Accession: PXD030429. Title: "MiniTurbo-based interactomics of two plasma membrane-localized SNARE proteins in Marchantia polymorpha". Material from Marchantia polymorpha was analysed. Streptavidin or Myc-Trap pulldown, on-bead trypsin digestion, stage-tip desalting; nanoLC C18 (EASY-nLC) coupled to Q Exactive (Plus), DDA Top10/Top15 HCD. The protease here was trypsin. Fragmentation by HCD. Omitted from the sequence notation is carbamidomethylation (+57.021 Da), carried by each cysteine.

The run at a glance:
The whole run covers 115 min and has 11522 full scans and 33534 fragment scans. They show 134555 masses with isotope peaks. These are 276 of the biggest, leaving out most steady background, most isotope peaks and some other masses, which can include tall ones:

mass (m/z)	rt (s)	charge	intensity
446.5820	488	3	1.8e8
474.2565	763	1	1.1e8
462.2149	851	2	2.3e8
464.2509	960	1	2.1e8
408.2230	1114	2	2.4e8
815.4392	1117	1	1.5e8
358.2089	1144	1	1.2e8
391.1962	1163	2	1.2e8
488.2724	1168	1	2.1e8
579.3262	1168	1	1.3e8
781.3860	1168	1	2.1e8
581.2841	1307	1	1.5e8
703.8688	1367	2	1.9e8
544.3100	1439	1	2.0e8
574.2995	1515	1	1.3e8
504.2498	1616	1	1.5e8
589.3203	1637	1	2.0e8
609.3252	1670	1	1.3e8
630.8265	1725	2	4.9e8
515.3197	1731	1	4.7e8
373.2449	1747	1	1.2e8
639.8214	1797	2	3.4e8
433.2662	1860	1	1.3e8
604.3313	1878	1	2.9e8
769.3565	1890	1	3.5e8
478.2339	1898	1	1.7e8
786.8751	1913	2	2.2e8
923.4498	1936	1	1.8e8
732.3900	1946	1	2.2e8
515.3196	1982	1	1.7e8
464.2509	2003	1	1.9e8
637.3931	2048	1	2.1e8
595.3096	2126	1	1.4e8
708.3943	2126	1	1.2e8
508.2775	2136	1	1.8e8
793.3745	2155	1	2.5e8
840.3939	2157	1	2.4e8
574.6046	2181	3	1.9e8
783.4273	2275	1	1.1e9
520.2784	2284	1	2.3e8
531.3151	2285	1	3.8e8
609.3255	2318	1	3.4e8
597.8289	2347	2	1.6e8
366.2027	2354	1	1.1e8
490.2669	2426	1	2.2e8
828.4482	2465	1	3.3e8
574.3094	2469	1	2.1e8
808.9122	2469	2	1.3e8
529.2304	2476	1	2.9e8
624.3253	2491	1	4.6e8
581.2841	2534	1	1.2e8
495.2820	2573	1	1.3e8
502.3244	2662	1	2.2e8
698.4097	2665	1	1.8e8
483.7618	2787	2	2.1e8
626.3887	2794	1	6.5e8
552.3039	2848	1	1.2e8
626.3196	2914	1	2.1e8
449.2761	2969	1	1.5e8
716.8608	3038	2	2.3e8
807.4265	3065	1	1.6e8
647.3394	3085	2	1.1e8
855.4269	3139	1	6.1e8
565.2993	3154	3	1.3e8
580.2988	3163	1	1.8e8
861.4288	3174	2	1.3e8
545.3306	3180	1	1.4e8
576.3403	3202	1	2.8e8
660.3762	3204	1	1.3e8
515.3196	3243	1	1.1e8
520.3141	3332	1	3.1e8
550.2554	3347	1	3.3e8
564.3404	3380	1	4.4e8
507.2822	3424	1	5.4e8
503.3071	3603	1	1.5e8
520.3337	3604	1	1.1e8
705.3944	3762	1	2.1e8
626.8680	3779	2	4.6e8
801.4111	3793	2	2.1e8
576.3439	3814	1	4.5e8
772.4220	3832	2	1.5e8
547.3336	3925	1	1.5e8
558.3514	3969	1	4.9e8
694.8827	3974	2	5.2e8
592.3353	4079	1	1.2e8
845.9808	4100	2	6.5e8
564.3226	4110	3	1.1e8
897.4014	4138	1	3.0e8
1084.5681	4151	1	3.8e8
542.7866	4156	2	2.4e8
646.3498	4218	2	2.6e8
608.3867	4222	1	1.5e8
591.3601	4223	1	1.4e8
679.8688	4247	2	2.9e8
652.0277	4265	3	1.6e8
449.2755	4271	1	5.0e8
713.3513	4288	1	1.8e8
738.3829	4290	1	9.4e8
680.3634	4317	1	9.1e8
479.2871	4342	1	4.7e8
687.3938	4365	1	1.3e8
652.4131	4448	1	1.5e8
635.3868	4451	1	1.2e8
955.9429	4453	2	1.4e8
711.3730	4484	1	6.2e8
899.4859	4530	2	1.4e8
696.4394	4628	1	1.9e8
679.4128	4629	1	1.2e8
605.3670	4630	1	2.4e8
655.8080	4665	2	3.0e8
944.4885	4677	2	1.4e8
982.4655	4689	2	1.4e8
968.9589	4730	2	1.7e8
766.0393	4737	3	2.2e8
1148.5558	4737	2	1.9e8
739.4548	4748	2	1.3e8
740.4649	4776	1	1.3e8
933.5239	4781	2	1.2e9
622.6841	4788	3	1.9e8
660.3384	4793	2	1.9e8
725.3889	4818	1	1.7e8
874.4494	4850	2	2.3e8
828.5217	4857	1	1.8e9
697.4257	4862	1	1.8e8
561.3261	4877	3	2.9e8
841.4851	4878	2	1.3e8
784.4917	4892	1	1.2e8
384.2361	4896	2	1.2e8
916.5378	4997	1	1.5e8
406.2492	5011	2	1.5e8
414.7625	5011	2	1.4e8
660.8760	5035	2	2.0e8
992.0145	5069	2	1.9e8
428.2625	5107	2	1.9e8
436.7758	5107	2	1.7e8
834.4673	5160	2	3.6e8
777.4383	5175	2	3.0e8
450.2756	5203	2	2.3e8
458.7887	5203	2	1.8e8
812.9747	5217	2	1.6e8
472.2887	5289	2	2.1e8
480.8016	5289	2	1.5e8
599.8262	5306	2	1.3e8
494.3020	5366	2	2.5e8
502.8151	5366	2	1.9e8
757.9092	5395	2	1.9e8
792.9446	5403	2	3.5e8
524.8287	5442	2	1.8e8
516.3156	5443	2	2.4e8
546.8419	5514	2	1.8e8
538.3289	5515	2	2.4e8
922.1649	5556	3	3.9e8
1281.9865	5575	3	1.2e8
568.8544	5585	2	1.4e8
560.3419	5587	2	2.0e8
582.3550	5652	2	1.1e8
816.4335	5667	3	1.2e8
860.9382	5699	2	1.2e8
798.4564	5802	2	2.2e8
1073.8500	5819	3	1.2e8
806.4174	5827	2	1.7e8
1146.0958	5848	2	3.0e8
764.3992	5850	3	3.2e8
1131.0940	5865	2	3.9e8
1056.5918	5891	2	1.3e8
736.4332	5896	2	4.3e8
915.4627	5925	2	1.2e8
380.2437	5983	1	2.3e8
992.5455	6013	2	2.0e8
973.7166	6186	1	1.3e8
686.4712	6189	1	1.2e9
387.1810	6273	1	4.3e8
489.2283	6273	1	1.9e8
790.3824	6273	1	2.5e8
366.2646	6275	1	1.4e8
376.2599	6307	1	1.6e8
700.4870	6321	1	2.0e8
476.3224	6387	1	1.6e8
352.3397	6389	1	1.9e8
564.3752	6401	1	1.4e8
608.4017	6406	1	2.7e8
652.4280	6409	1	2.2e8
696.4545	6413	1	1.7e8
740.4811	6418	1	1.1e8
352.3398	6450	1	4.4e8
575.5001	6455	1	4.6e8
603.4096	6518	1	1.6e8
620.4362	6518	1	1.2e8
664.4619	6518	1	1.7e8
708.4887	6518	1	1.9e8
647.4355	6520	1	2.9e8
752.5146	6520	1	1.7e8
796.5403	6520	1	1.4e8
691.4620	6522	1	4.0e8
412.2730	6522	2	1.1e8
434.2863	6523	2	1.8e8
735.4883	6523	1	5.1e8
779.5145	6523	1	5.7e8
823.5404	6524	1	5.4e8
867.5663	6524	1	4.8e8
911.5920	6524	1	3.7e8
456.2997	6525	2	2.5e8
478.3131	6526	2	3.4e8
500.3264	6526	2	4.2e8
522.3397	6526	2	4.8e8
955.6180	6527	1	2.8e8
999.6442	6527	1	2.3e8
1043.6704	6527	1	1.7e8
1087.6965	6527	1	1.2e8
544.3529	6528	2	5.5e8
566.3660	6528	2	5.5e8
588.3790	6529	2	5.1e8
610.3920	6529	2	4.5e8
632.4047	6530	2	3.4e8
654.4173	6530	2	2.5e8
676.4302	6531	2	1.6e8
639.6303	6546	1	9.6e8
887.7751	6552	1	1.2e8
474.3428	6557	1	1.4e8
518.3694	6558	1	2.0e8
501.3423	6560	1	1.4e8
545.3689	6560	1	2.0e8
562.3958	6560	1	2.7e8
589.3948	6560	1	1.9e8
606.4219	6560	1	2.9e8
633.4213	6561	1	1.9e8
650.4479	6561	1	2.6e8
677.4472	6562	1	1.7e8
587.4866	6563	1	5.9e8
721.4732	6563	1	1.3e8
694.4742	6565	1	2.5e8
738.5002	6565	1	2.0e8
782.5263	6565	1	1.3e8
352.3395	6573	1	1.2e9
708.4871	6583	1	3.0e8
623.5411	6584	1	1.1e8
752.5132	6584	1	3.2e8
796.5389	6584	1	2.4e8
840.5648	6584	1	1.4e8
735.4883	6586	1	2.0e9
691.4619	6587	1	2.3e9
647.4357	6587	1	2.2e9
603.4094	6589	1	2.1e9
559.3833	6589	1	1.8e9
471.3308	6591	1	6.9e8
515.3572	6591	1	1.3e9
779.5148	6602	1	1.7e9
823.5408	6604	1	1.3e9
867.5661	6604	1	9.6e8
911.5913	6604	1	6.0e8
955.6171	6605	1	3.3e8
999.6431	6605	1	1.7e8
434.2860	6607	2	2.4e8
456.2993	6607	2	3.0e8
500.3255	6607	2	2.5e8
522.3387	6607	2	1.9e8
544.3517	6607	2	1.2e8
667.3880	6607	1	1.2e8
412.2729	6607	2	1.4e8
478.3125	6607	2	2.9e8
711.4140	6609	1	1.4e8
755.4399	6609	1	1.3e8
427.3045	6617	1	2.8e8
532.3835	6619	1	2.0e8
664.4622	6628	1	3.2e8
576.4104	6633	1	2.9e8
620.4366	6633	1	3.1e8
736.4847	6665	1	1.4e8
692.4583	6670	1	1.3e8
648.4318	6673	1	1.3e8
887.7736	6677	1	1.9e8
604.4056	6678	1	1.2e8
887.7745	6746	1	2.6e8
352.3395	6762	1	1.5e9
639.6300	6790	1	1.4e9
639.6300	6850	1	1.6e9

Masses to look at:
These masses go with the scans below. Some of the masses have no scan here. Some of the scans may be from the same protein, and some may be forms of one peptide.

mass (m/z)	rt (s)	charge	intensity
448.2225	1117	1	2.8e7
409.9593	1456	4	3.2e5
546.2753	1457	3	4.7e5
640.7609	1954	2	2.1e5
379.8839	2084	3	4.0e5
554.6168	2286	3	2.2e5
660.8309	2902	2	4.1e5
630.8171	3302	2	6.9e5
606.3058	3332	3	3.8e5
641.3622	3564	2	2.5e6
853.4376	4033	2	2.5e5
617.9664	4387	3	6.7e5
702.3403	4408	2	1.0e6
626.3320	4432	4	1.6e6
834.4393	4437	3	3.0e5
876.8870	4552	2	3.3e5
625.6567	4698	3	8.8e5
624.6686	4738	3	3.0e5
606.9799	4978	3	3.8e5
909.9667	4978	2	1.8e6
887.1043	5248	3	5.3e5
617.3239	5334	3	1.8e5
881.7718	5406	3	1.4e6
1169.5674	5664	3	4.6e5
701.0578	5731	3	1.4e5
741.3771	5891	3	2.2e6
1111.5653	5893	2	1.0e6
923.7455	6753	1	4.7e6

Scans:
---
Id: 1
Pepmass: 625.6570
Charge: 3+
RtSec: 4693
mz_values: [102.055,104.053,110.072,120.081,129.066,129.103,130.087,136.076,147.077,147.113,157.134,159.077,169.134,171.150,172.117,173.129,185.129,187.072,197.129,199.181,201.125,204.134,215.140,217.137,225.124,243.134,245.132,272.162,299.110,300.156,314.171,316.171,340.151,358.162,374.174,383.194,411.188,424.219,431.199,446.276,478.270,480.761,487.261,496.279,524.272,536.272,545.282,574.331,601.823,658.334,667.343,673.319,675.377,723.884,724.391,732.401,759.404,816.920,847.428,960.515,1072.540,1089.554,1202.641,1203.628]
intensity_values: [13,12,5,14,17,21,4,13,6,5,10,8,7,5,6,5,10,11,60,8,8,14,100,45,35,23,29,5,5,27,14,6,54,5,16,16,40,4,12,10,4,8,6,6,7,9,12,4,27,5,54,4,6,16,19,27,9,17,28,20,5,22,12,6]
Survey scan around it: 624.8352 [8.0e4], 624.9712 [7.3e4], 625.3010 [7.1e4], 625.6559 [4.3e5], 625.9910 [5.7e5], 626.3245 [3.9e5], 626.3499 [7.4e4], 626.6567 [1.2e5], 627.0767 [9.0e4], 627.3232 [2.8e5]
Match: EIDAIMLELDGTQNKGK
Estimated confidence: 99%
Other candidates: none found
From: phosphopyruvate hydratase (AXG93_2839s1230, A0A176VEL9)
Annotation:
- 102.055: a1
- 104.053: immonium M
- 129.103: y1-H2O
- 130.087: y1-NH3
- 147.113: y1
- 157.134: int. AI-CO
- 159.077: int. GT
- 185.129: int. AI
- 187.072: int. DA
- 204.134: y2
- 215.140: a2
- 217.137: int. IM-CO
- 225.124: b2-H2O
- 243.134: b2
- 245.132: int. IM
- 300.156: int. IDA
- 316.171: int. AIM
- 340.151: b3-H2O
- 358.162: b3
- 374.174: int. MLE
- 411.188: b4-H2O
- 424.219: y8^2
- 431.199: int. DAIM
- 446.276: y4
- 480.761: y9^2
- 487.261: int. IMLE
- 524.272: b5-H2O
- 536.272: y10-H2O^2
- 545.282: y10^2
- 574.331: y5
- 601.823: y11^2
- 658.334: y12-H2O^2
- 667.343: y12^2
- 673.319: b6
- 675.377: y6
- 723.884: y13^2
- 724.391: y13^2 isotope
- 732.401: y7
- 759.404: y14^2
- 816.920: y15^2
- 847.428: y8
- 960.515: y9
- 1072.540: y10-NH3
- 1089.554: y10
- 1202.641: y11

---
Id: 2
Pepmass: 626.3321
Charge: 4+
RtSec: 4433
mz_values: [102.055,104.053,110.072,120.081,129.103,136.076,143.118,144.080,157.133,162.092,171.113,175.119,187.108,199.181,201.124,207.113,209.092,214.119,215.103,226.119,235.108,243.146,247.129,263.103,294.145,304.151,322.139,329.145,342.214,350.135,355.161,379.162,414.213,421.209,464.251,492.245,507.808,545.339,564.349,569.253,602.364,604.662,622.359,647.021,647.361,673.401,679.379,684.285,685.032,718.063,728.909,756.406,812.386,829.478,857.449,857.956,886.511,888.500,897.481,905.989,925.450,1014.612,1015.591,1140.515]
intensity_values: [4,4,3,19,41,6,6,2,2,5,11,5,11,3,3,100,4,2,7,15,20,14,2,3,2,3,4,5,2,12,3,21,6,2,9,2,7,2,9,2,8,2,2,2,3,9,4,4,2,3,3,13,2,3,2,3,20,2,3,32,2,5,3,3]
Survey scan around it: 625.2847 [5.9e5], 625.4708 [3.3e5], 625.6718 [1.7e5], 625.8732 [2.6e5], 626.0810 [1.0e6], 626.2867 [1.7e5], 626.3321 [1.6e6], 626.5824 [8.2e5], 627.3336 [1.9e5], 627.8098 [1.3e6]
Match: SFDVNKPGAEVDDIKGGVAGGSILR with an M+1 precursor
Estimated confidence: 98%
Other candidates: none found
From: protein-synthesizing GTPase (AXG93_891s1120, A0A176VKA8)
Annotation:
- 102.055: immonium E
- 120.081: immonium F
- 143.118: int. VA-CO
- 171.113: int. VA
- 175.119: y1
- 187.108: int. DV-CO
- 201.124: int. SI
- 207.113: a2
- 214.119: int. VN
- 215.103: int. DV
- 226.119: int. PGA
- 235.108: b2
- 243.146: int. NK
- 263.103: int. FD
- 322.139: a3
- 329.145: int. DVN
- 342.214: int. VNK
- 350.135: b3
- 355.161: int. PGAE
- 507.808: y11^2
- 545.339: y5
- 564.349: y12^2
- 569.253: int. PGAEVD
- 602.364: y6
- 647.021: y20^3
- 647.361: y20^3 isotope
- 673.401: y7
- 679.379: y14^2
- 718.063: y22^3
- 728.909: y15^2
- 756.406: y23^3
- 886.511: y10
- 897.481: y19-NH3^2
- 905.989: y19^2
- 1014.612: y11

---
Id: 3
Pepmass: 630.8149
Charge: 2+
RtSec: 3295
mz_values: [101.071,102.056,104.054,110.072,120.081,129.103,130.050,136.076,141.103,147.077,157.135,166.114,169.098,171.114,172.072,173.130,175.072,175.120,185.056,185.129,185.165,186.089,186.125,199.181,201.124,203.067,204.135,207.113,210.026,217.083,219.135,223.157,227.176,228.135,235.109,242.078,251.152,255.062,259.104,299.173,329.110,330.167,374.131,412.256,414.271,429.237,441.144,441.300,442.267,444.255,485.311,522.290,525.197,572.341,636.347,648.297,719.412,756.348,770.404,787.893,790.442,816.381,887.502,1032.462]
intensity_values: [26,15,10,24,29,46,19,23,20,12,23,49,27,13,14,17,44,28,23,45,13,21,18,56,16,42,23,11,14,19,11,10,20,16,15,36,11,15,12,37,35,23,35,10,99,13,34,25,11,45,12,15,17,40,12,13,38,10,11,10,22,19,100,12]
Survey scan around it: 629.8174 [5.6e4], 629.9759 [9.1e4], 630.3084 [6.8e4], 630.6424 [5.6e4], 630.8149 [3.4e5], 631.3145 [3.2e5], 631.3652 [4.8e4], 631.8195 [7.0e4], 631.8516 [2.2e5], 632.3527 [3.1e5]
Match: DSGNPAFSAPLGK
Estimated confidence: 99%
Other candidates: none found
From: Alpha-type protein kinase domain-containing protein (AXG93_1420s1030, A0A176VWR4)
Annotation:
- 120.081: immonium F
- 129.103: y1-H2O
- 175.072: a2
- 185.056: b2-H2O
- 186.125: y2-H2O
- 203.067: b2
- 204.135: y2
- 242.078: b3-H2O
- 259.104: int. SGN
- 374.131: b4
- 414.271: y4
- 444.255: y9^2
- 485.311: y5
- 525.197: b6-NH3
- 572.341: y6
- 719.412: y7
- 790.442: y8
- 887.502: y9

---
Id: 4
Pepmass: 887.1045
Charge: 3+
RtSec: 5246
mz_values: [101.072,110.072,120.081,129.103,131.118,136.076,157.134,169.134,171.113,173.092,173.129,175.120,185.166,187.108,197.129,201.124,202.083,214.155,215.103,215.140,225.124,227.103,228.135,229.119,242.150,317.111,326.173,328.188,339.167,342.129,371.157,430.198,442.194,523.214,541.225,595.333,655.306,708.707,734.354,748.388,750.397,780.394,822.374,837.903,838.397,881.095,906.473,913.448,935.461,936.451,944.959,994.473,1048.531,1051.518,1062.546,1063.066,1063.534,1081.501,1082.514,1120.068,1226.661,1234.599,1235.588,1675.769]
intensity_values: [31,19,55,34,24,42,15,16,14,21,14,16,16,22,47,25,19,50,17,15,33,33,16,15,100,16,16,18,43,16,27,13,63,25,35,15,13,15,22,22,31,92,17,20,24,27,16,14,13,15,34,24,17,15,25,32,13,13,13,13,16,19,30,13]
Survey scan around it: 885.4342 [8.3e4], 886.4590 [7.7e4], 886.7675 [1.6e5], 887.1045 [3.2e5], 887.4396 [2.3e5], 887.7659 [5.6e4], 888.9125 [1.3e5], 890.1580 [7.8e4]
Match: QLNSDLVDVDPEVADIIEM[Oxidation]EKNR with an M+1 precursor
Estimated confidence: 90%
Other candidates: none found
From: Serine hydroxymethyltransferase (AXG93_3384s1220, A0A176WEH5)
Annotation:
- 101.072: a1
- 175.120: y1
- 214.155: a2
- 225.124: b2-NH3
- 242.150: b2
- 317.111: int. NSD
- 326.173: int. PEV
- 328.188: int. DLV
- 339.167: b3-NH3
- 342.129: int. DPE
- 541.225: b5-NH3
- 748.388: y13-CH4SO^2
- 780.394: y13^2
- 822.374: y6
- 837.903: y14^2
- 838.397: y14^2 isotope
- 881.095: p-NH3^3
- 935.461: y7
- 936.451: y16-NH3^2
- 944.959: y16^2
- 994.473: y17^2
- 1048.531: y8
- 1081.501: b10-H2O
- 1082.514: b10-NH3
- 1234.599: y10

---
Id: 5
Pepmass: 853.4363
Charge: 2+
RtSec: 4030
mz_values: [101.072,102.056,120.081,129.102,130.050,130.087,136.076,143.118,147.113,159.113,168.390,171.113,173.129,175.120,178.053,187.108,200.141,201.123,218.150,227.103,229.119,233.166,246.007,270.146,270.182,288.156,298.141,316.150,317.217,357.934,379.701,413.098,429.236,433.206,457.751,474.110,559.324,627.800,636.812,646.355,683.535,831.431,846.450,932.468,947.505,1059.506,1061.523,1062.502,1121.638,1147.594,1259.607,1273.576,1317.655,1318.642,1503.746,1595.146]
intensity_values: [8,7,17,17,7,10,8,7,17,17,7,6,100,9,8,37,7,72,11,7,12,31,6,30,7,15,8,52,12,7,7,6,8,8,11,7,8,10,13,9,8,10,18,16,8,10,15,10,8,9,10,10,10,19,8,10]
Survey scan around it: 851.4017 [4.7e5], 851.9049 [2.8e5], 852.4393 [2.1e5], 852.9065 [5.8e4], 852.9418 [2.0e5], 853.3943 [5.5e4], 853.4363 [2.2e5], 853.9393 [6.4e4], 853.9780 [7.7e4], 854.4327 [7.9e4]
Match: TVSVDDQLTEEAVVAK with an M+2 precursor
Estimated confidence: 60%
Other candidates: TVSVDDQ[Deamidated]LTEEAVVAK with an M+1 precursor (prob. 25%)
From: Alpha-type protein kinase domain-containing protein (AXG93_1420s1030, A0A176VWR4)
Annotation for the first candidate:
- 101.072: immonium Q
- 102.056: immonium E
- 129.102: y1-H2O
- 130.087: y1-NH3
- 147.113: y1
- 173.129: a2
- 200.141: y2-H2O
- 201.123: b2
- 218.150: y2
- 270.146: b3-H2O
- 270.182: int. AVV
- 288.156: b3
- 317.217: y3
- 846.450: y8
- 1317.655: y12
- 1503.746: y14

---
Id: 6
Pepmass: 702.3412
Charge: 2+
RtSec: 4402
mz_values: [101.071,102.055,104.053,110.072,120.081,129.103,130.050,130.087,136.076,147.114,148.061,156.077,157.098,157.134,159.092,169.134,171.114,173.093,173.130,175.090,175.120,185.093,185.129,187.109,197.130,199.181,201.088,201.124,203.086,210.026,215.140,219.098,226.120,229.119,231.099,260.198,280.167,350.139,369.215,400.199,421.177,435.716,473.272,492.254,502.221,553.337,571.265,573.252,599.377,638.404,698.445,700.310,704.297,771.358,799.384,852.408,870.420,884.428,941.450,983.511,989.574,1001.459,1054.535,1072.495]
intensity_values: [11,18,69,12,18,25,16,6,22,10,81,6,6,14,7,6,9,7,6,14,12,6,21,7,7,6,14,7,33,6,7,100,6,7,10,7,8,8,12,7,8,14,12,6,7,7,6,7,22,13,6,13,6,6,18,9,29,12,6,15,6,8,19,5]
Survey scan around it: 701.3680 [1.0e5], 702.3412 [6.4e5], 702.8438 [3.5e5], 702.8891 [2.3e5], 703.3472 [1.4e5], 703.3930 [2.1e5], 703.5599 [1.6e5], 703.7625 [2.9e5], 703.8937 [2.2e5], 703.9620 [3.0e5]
Match: IAPSLASDEVAMAE
Estimated confidence: 99%
Other candidates: none found
From: Uncharacterized protein (AXG93_3818s1140, A0A176VK20)
Annotation:
- 102.055: immonium E
- 104.053: immonium M
- 130.050: y1-H2O
- 148.061: y1
- 157.098: int. PS-CO
- 157.134: a2
- 171.114: int. VA
- 173.130: int. SL-CO
- 175.090: int. AM-CO
- 185.093: int. PS
- 185.129: b2
- 201.088: y2-H2O
- 201.124: int. SL
- 203.086: int. AM
- 219.098: y2
- 229.119: int. EV
- 350.139: y3
- 369.215: b4
- 421.177: y4
- 553.337: b6
- 884.428: b9
- 983.511: b10
- 1054.535: b11

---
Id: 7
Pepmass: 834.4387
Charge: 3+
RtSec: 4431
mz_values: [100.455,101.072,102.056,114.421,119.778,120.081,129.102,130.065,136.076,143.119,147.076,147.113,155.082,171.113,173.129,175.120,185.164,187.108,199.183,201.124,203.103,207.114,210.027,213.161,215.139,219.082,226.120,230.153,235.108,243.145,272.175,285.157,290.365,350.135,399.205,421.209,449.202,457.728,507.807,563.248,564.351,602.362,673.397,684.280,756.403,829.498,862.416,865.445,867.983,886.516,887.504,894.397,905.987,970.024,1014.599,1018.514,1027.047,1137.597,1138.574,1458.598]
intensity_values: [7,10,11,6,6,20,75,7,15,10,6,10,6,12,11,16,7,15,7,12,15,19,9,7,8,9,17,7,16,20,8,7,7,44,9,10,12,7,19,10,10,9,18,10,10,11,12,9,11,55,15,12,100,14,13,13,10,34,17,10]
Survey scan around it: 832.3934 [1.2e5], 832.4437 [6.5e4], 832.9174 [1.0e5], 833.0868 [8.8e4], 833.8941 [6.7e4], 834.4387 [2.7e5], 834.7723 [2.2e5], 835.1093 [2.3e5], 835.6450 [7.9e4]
Match: SFDVNKPGAEVDDIKGGVAGGSILR
Estimated confidence: 99%
Other candidates: none found
From: protein-synthesizing GTPase (AXG93_891s1120, A0A176VKA8)
Annotation:
- 102.056: immonium E
- 120.081: immonium F
- 143.119: int. VA-CO
- 155.082: int. PG
- 171.113: int. VA
- 173.129: int. SI-CO
- 175.120: y1
- 201.124: int. SI
- 207.114: a2
- 226.120: int. PGA
- 235.108: b2
- 243.145: int. NK
- 285.157: int. GGVA
- 350.135: b3
- 421.209: a4
- 449.202: b4
- 507.807: y11^2
- 563.248: b5
- 564.351: y12^2
- 602.362: y6
- 673.397: y7
- 756.403: y23^3
- 829.498: y9
- 886.516: y10
- 905.987: y19^2
- 970.024: y20^2
- 1014.599: y11
- 1027.047: y21^2

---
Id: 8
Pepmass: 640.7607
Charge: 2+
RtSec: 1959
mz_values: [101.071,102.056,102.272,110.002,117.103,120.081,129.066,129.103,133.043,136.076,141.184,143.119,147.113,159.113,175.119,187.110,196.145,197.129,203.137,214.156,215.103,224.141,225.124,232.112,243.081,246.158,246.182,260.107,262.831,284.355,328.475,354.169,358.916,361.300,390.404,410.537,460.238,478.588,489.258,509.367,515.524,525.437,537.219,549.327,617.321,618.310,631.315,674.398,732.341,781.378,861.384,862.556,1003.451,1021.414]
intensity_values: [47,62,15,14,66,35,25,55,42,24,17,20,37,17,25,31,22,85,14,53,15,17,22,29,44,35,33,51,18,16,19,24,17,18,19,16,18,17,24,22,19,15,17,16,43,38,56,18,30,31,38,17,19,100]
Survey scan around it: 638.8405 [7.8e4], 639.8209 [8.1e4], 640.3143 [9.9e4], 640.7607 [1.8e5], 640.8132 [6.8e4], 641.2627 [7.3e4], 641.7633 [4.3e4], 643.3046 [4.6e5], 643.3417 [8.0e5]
Match: VCCEDQGWAR
Estimated confidence: 99%
Other candidates: none found
From: Uncharacterized protein (AXG93_3818s1140, A0A176VK20)
Annotation:
- 101.071: immonium Q
- 102.056: immonium E
- 133.043: immonium C(cam)
- 175.119: y1
- 232.112: a2
- 246.158: y2
- 260.107: b2
- 489.258: y4
- 617.321: y5
- 732.341: y6
- 861.384: y7
- 1021.414: y8

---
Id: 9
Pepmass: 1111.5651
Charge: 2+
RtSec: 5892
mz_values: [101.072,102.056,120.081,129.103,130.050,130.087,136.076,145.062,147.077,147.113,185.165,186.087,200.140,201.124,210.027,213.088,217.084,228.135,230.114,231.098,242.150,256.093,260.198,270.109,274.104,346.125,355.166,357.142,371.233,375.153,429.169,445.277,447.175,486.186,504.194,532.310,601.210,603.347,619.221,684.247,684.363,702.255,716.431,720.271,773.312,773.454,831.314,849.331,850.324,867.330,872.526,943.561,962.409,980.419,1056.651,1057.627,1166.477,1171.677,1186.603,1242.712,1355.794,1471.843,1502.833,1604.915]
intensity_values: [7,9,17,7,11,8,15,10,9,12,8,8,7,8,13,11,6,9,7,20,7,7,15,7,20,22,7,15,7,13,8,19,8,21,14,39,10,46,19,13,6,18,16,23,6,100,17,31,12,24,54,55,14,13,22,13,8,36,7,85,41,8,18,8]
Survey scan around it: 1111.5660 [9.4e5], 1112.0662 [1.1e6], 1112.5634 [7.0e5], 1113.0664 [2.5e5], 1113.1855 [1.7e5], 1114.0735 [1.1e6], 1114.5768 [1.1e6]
Match: SGETEDTFIADLAVGLASGQIK
Estimated confidence: 99%
Other candidates: none found
From: phosphopyruvate hydratase (AXG93_2839s1230, A0A176VEL9)
Annotation:
- 101.072: immonium Q
- 102.056: immonium E
- 120.081: immonium F
- 129.103: y1-H2O
- 130.087: y1-NH3
- 145.062: b2
- 147.113: y1
- 186.087: int. GQ
- 213.088: int. ET-H2O
- 217.084: int. DT
- 228.135: int. AVG
- 231.098: int. ET
- 242.150: int. QI
- 256.093: b3-H2O
- 260.198: y2
- 274.104: b3
- 346.125: int. TED
- 357.142: b4-H2O
- 371.233: y3-NH3
- 375.153: b4
- 445.277: y4
- 447.175: int. TEDT
- 486.186: b5-H2O
- 504.194: b5
- 532.310: y5
- 601.210: b6-H2O
- 603.347: y6
- 619.221: b6
- 702.255: b7-H2O
- 716.431: y7
- 720.271: b7
- 773.454: y8
- 849.331: b8-H2O
- 867.330: b8
- 872.526: y9
- 943.561: y10
- 962.409: b9-H2O
- 980.419: b9
- 1056.651: y11
- 1166.477: b11
- 1171.677: y12
- 1242.712: y13
- 1355.794: y14

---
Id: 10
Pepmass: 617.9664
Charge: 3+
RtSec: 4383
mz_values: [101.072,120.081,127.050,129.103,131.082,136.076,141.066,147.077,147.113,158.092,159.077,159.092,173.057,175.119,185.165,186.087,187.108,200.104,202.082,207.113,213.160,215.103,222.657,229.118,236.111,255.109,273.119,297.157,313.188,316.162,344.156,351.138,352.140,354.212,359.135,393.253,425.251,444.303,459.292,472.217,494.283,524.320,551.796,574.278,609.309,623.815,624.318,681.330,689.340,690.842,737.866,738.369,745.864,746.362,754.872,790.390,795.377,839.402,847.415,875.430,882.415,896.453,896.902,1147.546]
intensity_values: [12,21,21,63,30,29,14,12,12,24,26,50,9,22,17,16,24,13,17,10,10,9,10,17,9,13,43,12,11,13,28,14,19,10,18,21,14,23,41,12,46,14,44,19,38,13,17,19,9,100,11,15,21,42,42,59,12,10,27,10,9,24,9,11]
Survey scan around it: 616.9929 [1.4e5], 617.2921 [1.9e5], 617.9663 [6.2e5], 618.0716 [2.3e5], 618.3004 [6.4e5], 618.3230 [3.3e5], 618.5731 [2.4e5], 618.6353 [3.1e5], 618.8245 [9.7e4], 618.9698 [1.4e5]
Match: ASNAQYDDSDILDRLR
Estimated confidence: 99%
Other candidates: none found
From: Uncharacterized protein (AXG93_3818s1140, A0A176VK20)
Annotation:
- 101.072: immonium Q
- 131.082: a2
- 136.076: immonium Y
- 141.066: b2-H2O
- 158.092: y1-NH3
- 159.077: b2
- 175.119: y1
- 186.087: int. NA
- 200.104: int. AQ
- 202.082: int. SN
- 222.657: y3^2
- 229.118: int. DI
- 255.109: b3-H2O
- 273.119: b3
- 316.162: a4
- 344.156: b4
- 393.253: y6^2
- 444.303: y3
- 472.217: b5
- 494.283: y8^2
- 551.796: y9^2
- 609.309: y10^2
- 690.842: y11^2
- 745.864: y12-H2O^2
- 746.362: y12-NH3^2
- 754.872: y12^2
- 790.390: y13^2
- 847.415: y14^2
- 882.415: y15-NH3^2

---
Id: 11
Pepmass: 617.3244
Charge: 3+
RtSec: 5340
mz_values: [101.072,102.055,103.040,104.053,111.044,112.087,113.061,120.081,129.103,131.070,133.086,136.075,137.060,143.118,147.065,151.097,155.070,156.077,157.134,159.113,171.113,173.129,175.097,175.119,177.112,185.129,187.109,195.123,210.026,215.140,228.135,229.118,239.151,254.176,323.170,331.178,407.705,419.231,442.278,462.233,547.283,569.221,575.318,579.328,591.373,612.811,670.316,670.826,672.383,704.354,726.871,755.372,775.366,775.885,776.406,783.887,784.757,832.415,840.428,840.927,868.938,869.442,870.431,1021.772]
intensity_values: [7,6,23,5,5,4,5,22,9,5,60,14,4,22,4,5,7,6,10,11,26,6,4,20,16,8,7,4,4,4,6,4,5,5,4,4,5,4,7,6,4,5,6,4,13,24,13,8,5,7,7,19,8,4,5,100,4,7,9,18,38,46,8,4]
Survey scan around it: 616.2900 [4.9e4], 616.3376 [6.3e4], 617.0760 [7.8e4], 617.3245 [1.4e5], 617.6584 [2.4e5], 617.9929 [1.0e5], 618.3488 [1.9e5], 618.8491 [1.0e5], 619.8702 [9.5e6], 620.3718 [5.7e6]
Match: LGIGGLDNEFQDIFRR
Estimated confidence: 99%
Other candidates: none found
From: Vesicle-fusing ATPase (Mp_6g00330, A0AAF6BM07)
Annotation:
- 101.072: immonium Q
- 102.055: immonium E
- 112.087: immonium R-NH3
- 120.081: immonium F
- 143.118: a2
- 171.113: b2
- 175.119: y1
- 228.135: int. GIG
- 229.118: int. LD
- 591.373: y4
- 612.811: y9^2
- 726.871: y11^2
- 755.372: y12^2
- 783.887: y13^2
- 840.428: y14^2
- 840.927: y14^2 isotope
- 868.938: y15^2
- 869.442: b9

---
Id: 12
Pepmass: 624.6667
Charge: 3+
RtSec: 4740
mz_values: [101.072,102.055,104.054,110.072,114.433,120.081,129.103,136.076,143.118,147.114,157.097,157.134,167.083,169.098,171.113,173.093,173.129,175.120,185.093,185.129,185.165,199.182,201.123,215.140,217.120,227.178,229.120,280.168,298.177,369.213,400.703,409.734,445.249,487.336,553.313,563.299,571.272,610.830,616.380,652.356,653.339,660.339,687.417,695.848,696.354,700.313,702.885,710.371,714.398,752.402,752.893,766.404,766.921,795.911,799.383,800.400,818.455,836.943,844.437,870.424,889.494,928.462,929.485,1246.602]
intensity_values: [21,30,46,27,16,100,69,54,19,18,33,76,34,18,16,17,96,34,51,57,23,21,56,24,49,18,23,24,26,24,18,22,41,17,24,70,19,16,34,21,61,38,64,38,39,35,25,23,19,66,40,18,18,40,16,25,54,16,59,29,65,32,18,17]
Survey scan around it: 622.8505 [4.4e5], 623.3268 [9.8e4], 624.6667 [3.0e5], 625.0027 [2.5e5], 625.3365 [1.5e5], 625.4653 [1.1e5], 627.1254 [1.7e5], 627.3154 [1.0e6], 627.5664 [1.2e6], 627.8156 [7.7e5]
Relative to scan 6, this peptide measures about 468.31 Da heavier. The peaks in common include that scan's b2 and b4. Moved by the same mass: that scan's y1 to 616.380 (y5 here), y2 to 687.417 (y6 here), y3 to 818.455 (y7 here), y4 to 889.494 (y8 here).
Match: IAPSLASDEVAMAEAIKR
Estimated confidence: 99%
Other candidates: none found
From: Uncharacterized protein (AXG93_3818s1140, A0A176VK20)
Annotation:
- 102.055: immonium E
- 104.054: immonium M
- 157.134: a2
- 175.120: y1
- 185.129: b2
- 280.168: int. PSL-H2O
- 298.177: int. PSL
- 369.213: b4
- 409.734: y7^2
- 445.249: y8^2
- 487.336: y4
- 563.299: y16^3
- 571.272: int. PSLASD
- 616.380: y5
- 660.339: y12^2
- 687.417: y6
- 695.848: y13^2
- 696.354: y13^2 isotope
- 752.402: y14^2
- 795.911: y15^2
- 818.455: y7
- 844.437: y16^2
- 889.494: y8

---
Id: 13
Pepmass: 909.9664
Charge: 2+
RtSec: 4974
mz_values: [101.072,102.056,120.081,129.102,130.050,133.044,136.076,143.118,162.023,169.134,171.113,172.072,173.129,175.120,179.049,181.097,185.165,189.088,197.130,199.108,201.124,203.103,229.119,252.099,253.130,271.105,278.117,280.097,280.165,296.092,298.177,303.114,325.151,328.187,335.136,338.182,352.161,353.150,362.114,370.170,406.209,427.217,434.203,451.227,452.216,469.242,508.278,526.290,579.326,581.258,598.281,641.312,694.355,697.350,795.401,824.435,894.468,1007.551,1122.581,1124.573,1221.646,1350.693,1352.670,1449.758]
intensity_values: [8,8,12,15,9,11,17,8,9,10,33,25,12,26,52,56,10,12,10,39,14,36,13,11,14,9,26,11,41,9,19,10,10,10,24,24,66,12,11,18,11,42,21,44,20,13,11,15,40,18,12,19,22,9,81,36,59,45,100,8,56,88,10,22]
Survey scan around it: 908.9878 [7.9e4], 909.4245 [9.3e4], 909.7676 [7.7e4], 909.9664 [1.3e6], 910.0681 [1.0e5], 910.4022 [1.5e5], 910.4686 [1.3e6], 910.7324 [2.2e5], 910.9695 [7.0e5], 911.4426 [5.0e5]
Match: GNPTVEVDLVTDQLYR
Estimated confidence: 99%
Other candidates: none found
From: phosphopyruvate hydratase (AXG93_2839s1230, A0A176VEL9)
Annotation:
- 101.072: immonium Q
- 102.056: immonium E
- 136.076: immonium Y
- 171.113: int. PT-CO
- 172.072: b2
- 173.129: int. TV-CO
- 175.120: y1
- 181.097: int. PT-H2O
- 199.108: int. PT
- 201.124: int. TV
- 229.119: int. VE
- 252.099: b3-NH3
- 280.165: int. PTV-H2O
- 298.177: int. PTV
- 328.187: int. VEV
- 338.182: y2
- 352.161: b4-H2O
- 353.150: b4-NH3
- 370.170: b4
- 427.217: int. PTVE
- 451.227: b5-H2O
- 452.216: b5-NH3
- 469.242: b5
- 526.290: int. PTVEV
- 579.326: y4
- 581.258: b6-NH3
- 598.281: b6
- 641.312: int. PTVEVD
- 694.355: y5
- 697.350: b7
- 795.401: y6
- 824.435: y14^2
- 894.468: y7
- 1007.551: y8
- 1122.581: y9
- 1221.646: y10
- 1350.693: y11
- 1449.758: y12

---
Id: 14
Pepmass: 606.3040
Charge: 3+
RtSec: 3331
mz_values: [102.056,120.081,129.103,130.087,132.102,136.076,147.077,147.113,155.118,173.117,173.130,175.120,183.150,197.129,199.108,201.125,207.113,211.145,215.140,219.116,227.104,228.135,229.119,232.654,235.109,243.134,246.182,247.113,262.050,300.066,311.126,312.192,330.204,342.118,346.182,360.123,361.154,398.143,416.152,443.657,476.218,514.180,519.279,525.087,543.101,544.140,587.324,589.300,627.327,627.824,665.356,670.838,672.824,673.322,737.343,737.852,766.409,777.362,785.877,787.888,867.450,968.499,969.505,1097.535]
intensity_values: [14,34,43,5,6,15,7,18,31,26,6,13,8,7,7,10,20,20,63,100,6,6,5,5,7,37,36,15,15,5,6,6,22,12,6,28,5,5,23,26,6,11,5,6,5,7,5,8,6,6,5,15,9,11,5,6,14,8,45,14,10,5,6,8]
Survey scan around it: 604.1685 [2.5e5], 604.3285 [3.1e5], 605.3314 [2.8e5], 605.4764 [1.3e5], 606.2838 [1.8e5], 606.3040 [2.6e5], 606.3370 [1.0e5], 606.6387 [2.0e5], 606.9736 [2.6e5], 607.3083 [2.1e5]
Match: LESFSGVETGYKGTDVK
Estimated confidence: 99%
Other candidates: none found
From: CRAL-TRIO domain-containing protein (AXG93_2423s1250, A0A176VRQ3)
Annotation:
- 102.056: immonium E
- 120.081: immonium F
- 129.103: y1-H2O
- 130.087: y1-NH3
- 136.076: immonium Y
- 147.113: y1
- 215.140: a2
- 243.134: b2
- 246.182: y2
- 519.279: y5
- 627.327: y12^2
- 627.824: y12^2 isotope
- 670.838: y13^2
- 777.362: b15-H2O^2
- 787.888: y15^2
- 867.450: y8
- 968.499: y9
- 969.505: y9 isotope
- 1097.535: y10

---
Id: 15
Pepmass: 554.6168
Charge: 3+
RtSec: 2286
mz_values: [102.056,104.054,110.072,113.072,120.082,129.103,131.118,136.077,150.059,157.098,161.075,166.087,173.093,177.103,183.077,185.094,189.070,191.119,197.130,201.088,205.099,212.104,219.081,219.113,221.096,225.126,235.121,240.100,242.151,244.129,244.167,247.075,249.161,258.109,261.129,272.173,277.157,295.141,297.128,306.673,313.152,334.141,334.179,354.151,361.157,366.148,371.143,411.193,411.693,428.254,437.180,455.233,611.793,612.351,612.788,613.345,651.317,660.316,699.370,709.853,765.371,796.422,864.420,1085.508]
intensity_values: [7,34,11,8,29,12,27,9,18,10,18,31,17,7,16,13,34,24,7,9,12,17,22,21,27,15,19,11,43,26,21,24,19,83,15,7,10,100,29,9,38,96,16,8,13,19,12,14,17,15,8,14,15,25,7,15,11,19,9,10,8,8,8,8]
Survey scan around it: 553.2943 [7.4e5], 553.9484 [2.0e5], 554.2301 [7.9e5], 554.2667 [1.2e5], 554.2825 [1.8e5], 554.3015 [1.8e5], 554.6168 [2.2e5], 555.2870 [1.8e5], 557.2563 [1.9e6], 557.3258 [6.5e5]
Match: LQVPHSDSPSPSPSPK with an M+2 precursor
Estimated confidence: 99%
Other candidates: none found
From: Uncharacterized protein (AXG93_3818s1140, A0A176VK20)
Annotation:
- 110.072: immonium H
- 129.103: y1-H2O
- 157.098: y3-H2O^2
- 225.126: b2-NH3
- 242.151: b2
- 244.167: y2
- 306.673: y6^2
- 428.254: y4
- 611.793: y12^2
- 651.317: y13-H2O^2
- 660.316: y13^2
- 699.370: y7
- 709.853: y14^2
- 765.371: y15-NH3^2
- 796.422: y8
- 864.420: b8
- 1085.508: y11

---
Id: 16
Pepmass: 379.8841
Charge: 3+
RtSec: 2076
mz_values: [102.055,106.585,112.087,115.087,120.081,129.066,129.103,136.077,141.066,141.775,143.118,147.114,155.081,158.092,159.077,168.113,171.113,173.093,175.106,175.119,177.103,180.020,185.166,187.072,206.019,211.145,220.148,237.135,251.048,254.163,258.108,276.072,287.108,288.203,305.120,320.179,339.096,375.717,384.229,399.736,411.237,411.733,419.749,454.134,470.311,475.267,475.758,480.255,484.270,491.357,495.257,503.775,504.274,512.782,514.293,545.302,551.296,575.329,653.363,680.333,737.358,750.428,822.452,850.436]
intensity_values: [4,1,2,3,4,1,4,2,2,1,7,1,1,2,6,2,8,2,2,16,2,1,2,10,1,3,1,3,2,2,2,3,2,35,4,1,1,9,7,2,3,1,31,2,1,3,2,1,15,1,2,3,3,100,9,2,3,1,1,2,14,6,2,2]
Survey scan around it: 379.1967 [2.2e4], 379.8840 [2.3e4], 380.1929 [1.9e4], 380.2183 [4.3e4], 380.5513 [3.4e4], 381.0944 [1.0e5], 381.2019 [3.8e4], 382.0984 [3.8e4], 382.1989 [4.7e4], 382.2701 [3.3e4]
Match: LGEAPRPELR
Estimated confidence: 99%
Other candidates: none found
From: NAD-dependent epimerase/dehydratase domain-containing protein (AXG93_2407s1020, A0A176W2T1)
Annotation:
- 102.055: immonium E
- 112.087: immonium R-NH3
- 143.118: a2
- 158.092: y1-NH3
- 159.077: int. GE-CO
- 171.113: b2
- 175.119: y1
- 187.072: int. GE
- 254.163: int. PR
- 258.108: int. GEA
- 288.203: y2
- 375.717: y6-NH3^2
- 384.229: y6^2
- 411.237: y7-NH3^2
- 419.749: y7^2
- 475.267: y8-H2O^2
- 475.758: y8-NH3^2
- 480.255: int. PRPE
- 484.270: y8^2
- 503.775: y9-H2O^2
- 504.274: y9-H2O^2 isotope
- 512.782: y9^2
- 750.428: y6-NH3
- 822.452: a8
- 850.436: b8

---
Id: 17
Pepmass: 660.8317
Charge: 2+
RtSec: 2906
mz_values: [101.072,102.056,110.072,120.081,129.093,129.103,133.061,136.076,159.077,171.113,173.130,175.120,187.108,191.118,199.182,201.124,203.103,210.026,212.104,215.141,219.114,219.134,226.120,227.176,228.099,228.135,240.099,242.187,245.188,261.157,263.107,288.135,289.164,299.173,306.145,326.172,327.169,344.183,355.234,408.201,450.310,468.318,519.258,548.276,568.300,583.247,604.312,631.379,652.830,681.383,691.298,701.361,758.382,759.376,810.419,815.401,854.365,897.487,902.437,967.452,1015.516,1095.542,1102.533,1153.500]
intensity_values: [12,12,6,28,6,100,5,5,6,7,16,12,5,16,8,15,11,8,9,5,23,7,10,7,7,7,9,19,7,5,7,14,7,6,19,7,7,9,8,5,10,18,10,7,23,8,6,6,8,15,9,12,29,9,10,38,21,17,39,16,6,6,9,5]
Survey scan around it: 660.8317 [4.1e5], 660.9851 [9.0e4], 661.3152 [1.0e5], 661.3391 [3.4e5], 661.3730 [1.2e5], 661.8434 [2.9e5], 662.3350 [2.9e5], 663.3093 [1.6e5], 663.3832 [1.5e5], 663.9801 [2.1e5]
Match: FASLSGPGSVENR
Estimated confidence: 98%
Other candidates: none found
From: Uncharacterized protein (AXG93_3818s1140, A0A176VK20)
Annotation:
- 102.056: immonium E
- 120.081: immonium F
- 175.120: y1
- 191.118: a2
- 212.104: int. GPG
- 219.114: b2
- 288.135: b3-H2O
- 289.164: y2
- 306.145: b3
- 408.201: y8^2
- 604.312: y5
- 758.382: y7
- 815.401: y8
- 902.437: y9
- 1015.516: y10
- 1102.533: y11

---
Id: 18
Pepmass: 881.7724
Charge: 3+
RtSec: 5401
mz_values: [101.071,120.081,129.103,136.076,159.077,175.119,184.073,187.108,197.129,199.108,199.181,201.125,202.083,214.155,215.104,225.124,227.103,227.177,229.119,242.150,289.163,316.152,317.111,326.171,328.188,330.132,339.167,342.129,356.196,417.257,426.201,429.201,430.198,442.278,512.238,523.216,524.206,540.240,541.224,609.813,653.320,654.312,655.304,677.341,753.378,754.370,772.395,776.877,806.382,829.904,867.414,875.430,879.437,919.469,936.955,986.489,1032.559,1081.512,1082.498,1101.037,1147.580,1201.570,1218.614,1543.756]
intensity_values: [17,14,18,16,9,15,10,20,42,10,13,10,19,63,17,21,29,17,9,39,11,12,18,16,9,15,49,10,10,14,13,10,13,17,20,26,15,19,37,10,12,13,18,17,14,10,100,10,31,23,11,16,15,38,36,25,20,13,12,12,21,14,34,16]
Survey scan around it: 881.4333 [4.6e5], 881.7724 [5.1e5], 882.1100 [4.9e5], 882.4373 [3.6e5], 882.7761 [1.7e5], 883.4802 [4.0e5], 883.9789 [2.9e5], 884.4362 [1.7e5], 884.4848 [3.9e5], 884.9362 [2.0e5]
Match: QLNSDLVDVDPEVADIIEMEKNR with an M+1 precursor
Estimated confidence: 99%
Other candidates: none found
From: Serine hydroxymethyltransferase (AXG93_3384s1220, A0A176WEH5)
Annotation:
- 101.071: a1
- 175.119: y1
- 184.073: int. NS-H2O
- 187.108: int. VD-CO
- 199.108: int. PE-CO
- 199.181: int. II-CO
- 201.125: int. DL-CO
- 202.083: int. NS
- 214.155: a2
- 215.104: int. VD
- 225.124: b2-NH3
- 227.103: int. PE
- 227.177: int. II
- 229.119: int. DL
- 242.150: b2
- 289.163: y2
- 316.152: int. SDL
- 317.111: int. NSD
- 326.171: int. PEV
- 328.188: int. DLV
- 330.132: int. DVD
- 342.129: int. DPE
- 356.196: b3
- 417.257: y3
- 426.201: b4-NH3
- 429.201: int. VDVD
- 512.238: int. PEVAD
- 540.240: b5-H2O
- 541.224: b5-NH3
- 609.813: y10^2
- 653.320: b6-H2O
- 654.312: b6-NH3
- 677.341: y5
- 753.378: b7-NH3
- 772.395: y13^2
- 806.382: y6
- 829.904: y14^2
- 867.414: b8-H2O
- 875.430: p-H2O^3
- 879.437: y15^2
- 919.469: y7
- 936.955: y16^2
- 986.489: y17^2
- 1032.559: y8
- 1081.512: b10-H2O
- 1082.498: b10-NH3
- 1147.580: y9
- 1218.614: y10

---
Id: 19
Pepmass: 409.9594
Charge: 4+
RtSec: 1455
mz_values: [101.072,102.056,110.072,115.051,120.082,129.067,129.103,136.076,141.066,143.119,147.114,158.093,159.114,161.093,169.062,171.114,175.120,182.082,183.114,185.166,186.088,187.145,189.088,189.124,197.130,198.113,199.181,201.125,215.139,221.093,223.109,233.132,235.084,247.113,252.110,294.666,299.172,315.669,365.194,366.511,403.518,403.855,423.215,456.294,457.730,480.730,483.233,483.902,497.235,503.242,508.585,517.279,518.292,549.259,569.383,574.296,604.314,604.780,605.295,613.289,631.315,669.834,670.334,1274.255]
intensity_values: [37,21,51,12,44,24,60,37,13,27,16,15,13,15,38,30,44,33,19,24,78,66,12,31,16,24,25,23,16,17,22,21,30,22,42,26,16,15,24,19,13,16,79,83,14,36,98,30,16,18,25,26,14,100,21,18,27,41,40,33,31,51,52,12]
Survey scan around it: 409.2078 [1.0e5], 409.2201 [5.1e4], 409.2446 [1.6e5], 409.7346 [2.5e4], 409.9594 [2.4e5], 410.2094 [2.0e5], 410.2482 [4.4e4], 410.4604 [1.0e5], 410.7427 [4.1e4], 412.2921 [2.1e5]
Match: LGQLQHDAADREAGR
Estimated confidence: 99%
Other candidates: none found
From: Alpha-type protein kinase domain-containing protein (AXG93_1420s1030, A0A176VWR4)
Annotation:
- 101.072: immonium Q
- 102.056: immonium E
- 110.072: immonium H
- 143.119: a2
- 158.093: y1-NH3
- 171.114: b2
- 175.120: y1
- 294.666: y5^2
- 299.172: b3
- 366.511: y10^3
- 423.215: y8^2
- 480.730: y9^2
- 508.585: y14^3
- 549.259: y10^2
- 604.780: y11-NH3^2
- 613.289: y11^2
- 669.834: y12^2
- 670.334: y12^2 isotope

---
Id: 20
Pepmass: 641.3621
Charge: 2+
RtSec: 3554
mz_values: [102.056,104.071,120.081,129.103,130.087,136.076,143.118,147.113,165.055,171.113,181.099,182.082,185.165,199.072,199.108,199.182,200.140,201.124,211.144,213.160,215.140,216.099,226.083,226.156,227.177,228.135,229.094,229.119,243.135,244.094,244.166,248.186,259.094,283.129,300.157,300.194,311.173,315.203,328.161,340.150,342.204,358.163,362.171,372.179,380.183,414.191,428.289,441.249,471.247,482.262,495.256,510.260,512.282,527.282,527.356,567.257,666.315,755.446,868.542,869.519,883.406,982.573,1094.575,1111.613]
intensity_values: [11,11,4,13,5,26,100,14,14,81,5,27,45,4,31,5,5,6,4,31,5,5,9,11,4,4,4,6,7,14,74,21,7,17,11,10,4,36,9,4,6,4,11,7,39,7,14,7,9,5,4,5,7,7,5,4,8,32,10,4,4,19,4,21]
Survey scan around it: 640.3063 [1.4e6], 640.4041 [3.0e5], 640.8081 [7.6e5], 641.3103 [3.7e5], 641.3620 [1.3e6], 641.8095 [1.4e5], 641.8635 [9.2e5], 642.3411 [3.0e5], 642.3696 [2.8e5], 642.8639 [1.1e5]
Match: AVENINNVLAPK
Estimated confidence: 99%
Other candidates: none found
From: phosphopyruvate hydratase (AXG93_2839s1230, A0A176VEL9)
Annotation:
- 102.056: immonium E
- 129.103: y1-H2O
- 130.087: y1-NH3
- 143.118: a2
- 147.113: y1
- 171.113: b2
- 185.165: int. VL-CO
- 200.140: int. NI-CO
- 201.124: int. VE-CO
- 213.160: int. VL
- 216.099: int. EN-CO
- 226.083: int. EN-H2O
- 226.156: y2-H2O
- 228.135: int. NI
- 229.094: int. NN
- 229.119: int. VE
- 244.094: int. EN
- 244.166: y2
- 300.157: b3
- 315.203: y3
- 328.161: int. NNV
- 428.289: y4
- 441.249: int. INNV
- 510.260: b5-NH3
- 527.282: b5
- 527.356: y5
- 755.446: y7
- 982.573: y9
- 1111.613: y10

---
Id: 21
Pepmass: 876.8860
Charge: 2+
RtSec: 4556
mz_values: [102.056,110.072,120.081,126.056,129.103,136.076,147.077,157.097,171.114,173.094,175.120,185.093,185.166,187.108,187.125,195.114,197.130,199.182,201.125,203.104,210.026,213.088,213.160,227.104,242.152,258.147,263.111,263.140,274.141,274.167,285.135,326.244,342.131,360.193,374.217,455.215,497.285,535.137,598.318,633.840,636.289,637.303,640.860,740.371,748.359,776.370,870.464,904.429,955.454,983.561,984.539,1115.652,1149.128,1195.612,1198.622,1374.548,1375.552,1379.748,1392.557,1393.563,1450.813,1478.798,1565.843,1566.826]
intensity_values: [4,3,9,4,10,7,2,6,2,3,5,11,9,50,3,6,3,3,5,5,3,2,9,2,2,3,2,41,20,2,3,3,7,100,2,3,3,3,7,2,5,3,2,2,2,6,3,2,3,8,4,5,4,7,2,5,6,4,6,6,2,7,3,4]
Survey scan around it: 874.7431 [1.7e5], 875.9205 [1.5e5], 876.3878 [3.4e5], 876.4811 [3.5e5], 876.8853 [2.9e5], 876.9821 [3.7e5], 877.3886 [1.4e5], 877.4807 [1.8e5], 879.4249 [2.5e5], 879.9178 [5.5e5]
Match: HFGTGYLQDDN[Deamidated]GSPPF
Estimated confidence: 45%
Other candidates: none found
From: Alpha-type protein kinase domain-containing protein (AXG93_1420s1030, A0A176VWR4), if the peptide is right
Annotation:
- 110.072: immonium H
- 120.081: immonium F
- 136.076: immonium Y
- 263.140: y2
- 285.135: b2
- 360.193: y3
- 776.370: b7
- 904.429: b8
- 1375.552: b13-H2O
- 1393.563: b13

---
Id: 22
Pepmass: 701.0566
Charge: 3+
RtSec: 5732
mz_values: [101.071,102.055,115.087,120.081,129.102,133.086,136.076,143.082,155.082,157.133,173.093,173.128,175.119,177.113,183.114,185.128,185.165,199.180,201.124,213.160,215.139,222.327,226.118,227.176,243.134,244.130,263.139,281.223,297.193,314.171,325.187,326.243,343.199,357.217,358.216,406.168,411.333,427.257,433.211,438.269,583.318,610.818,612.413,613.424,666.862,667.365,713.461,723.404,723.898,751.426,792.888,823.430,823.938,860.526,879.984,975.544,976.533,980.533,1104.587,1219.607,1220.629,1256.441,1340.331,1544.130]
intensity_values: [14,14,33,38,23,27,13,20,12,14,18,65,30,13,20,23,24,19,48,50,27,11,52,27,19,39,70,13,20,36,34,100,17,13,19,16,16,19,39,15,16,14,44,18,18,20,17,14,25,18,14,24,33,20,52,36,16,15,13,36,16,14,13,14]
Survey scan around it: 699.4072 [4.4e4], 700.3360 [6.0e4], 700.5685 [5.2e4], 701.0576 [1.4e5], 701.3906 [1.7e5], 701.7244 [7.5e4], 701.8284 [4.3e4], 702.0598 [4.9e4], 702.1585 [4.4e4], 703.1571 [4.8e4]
Match: AATVLAEILDEDFTPIVKR
Estimated confidence: 99%
Other candidates: none found
From: Alpha-type protein kinase domain-containing protein (AXG93_1420s1030, A0A176VWR4)
Annotation:
- 102.055: immonium E
- 115.087: a2
- 120.081: immonium F
- 143.082: b2
- 175.119: y1
- 226.118: b3-H2O
- 244.130: b3
- 314.171: int. LAE
- 325.187: b4-H2O
- 343.199: b4
- 427.257: int. LAEI
- 438.269: b5-H2O
- 612.413: y5
- 666.862: y11^2
- 667.365: y11^2 isotope
- 713.461: y6
- 723.404: y12^2
- 751.426: b8-H2O
- 823.430: y14^2
- 823.938: y14^2 isotope
- 860.526: y7
- 879.984: y15^2
- 975.544: y8
- 1104.587: y9

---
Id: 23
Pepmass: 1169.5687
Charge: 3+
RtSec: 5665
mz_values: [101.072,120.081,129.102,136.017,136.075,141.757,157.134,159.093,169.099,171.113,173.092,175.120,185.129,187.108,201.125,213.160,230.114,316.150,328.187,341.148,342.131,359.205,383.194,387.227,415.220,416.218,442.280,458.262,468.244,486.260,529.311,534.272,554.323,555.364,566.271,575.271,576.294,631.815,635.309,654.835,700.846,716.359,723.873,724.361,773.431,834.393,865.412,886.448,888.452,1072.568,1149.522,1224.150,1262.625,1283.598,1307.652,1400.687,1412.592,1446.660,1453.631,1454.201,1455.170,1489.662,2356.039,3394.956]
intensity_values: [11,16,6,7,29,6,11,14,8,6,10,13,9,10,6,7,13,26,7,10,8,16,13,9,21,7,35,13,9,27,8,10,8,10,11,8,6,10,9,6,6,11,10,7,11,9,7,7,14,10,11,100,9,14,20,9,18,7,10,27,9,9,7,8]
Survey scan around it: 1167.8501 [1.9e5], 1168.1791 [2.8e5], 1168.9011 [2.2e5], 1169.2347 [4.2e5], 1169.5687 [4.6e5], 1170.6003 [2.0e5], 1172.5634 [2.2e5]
Match: LSDVLAPAGDPENAISKSDLVPDEFFQDMEVR with an M+2 precursor
Estimated confidence: 60%
Other candidates: none found
From: Alpha-type protein kinase domain-containing protein (AXG93_1420s1030, A0A176VWR4), if the peptide is right
Annotation:
- 101.072: immonium Q
- 120.081: immonium F
- 175.120: y1
- 201.125: b2
- 316.150: b3
- 387.227: a4
- 415.220: b4
- 534.272: y4
- 1283.598: y22^2

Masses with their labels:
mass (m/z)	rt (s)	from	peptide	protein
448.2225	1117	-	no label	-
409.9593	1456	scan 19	LGQLQHDAADREAGR	Alpha-type protein kinase domain-containing protein (A0A176VWR4)
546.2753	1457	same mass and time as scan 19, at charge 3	LGQLQHDAADREAGR	Alpha-type protein kinase domain-containing protein (A0A176VWR4)
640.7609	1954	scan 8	VCCEDQGWAR	Uncharacterized protein (A0A176VK20)
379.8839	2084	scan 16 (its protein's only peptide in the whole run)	LGEAPRPELR	NAD-dependent epimerase/dehydratase domain-containing protein (A0A176W2T1) (rests on one peptide)
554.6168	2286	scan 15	LQVPHSDSPSPSPSPK with an M+2 precursor	Uncharacterized protein (A0A176VK20)
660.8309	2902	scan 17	FASLSGPGSVENR	Uncharacterized protein (A0A176VK20)
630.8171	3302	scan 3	DSGNPAFSAPLGK	Alpha-type protein kinase domain-containing protein (A0A176VWR4)
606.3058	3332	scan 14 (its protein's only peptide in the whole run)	LESFSGVETGYKGTDVK	CRAL-TRIO domain-containing protein (A0A176VRQ3) (rests on one peptide)
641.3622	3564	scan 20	AVENINNVLAPK	phosphopyruvate hydratase (A0A176VEL9)
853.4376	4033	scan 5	TVSVDDQLTEEAVVAK with an M+2 precursor (uncertain)	Alpha-type protein kinase domain-containing protein (A0A176VWR4)
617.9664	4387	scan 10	ASNAQYDDSDILDRLR	Uncharacterized protein (A0A176VK20)
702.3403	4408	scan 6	IAPSLASDEVAMAE	Uncharacterized protein (A0A176VK20)
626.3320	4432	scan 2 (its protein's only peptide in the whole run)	SFDVNKPGAEVDDIKGGVAGGSILR with an M+1 precursor	protein-synthesizing GTPase (A0A176VKA8) (rests on one peptide)
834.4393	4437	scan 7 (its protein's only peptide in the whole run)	SFDVNKPGAEVDDIKGGVAGGSILR	protein-synthesizing GTPase (A0A176VKA8) (rests on one peptide)
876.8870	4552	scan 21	HFGTGYLQDDN[Deamidated]GSPPF (only a guess)	Alpha-type protein kinase domain-containing protein (A0A176VWR4), if the peptide is right
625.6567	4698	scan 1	EIDAIMLELDGTQNKGK	phosphopyruvate hydratase (A0A176VEL9)
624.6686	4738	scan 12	IAPSLASDEVAMAEAIKR	Uncharacterized protein (A0A176VK20)
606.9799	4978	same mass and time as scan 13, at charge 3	GNPTVEVDLVTDQLYR	phosphopyruvate hydratase (A0A176VEL9)
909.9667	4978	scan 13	GNPTVEVDLVTDQLYR	phosphopyruvate hydratase (A0A176VEL9)
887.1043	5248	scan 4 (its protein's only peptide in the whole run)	QLNSDLVDVDPEVADIIEM[Oxidation]EKNR with an M+1 precursor	Serine hydroxymethyltransferase (A0A176WEH5) (rests on one peptide)
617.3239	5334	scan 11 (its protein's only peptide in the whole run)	LGIGGLDNEFQDIFRR	Vesicle-fusing ATPase (A0AAF6BM07) (rests on one peptide)
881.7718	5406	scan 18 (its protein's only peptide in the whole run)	QLNSDLVDVDPEVADIIEMEKNR with an M+1 precursor	Serine hydroxymethyltransferase (A0A176WEH5) (rests on one peptide)
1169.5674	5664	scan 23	LSDVLAPAGDPENAISKSDLVPDEFFQDMEVR with an M+2 precursor (uncertain)	Alpha-type protein kinase domain-containing protein (A0A176VWR4), if the peptide is right
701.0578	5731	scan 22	AATVLAEILDEDFTPIVKR	Alpha-type protein kinase domain-containing protein (A0A176VWR4)
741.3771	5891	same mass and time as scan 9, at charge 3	SGETEDTFIADLAVGLASGQIK	phosphopyruvate hydratase (A0A176VEL9)
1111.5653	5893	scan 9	SGETEDTFIADLAVGLASGQIK	phosphopyruvate hydratase (A0A176VEL9)
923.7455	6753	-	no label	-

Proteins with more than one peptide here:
- Scans 1, 9, 13 and 20: 4 peptides of phosphopyruvate hydratase (AXG93_2839s1230, A0A176VEL9). These scans cover residues 66-81, 114-125, 136-152 and 422-443 of its 479 residues.
- Scans 3, 5, 19 and 22: 4 peptides of Alpha-type protein kinase domain-containing protein (AXG93_1420s1030, A0A176VWR4). These scans cover residues 987-1002, 1282-1300, 1729-1741 and 1860-1874 of its 1987 residues. Scans 21 and 23 may belong here too.
- Scans 6, 8, 10, 12, 15 and 17: 6 peptides of Uncharacterized protein (AXG93_3818s1140, A0A176VK20). These scans cover residues 54-71, 92-104, 157-172, 481-490 and 594-609 of its 897 residues.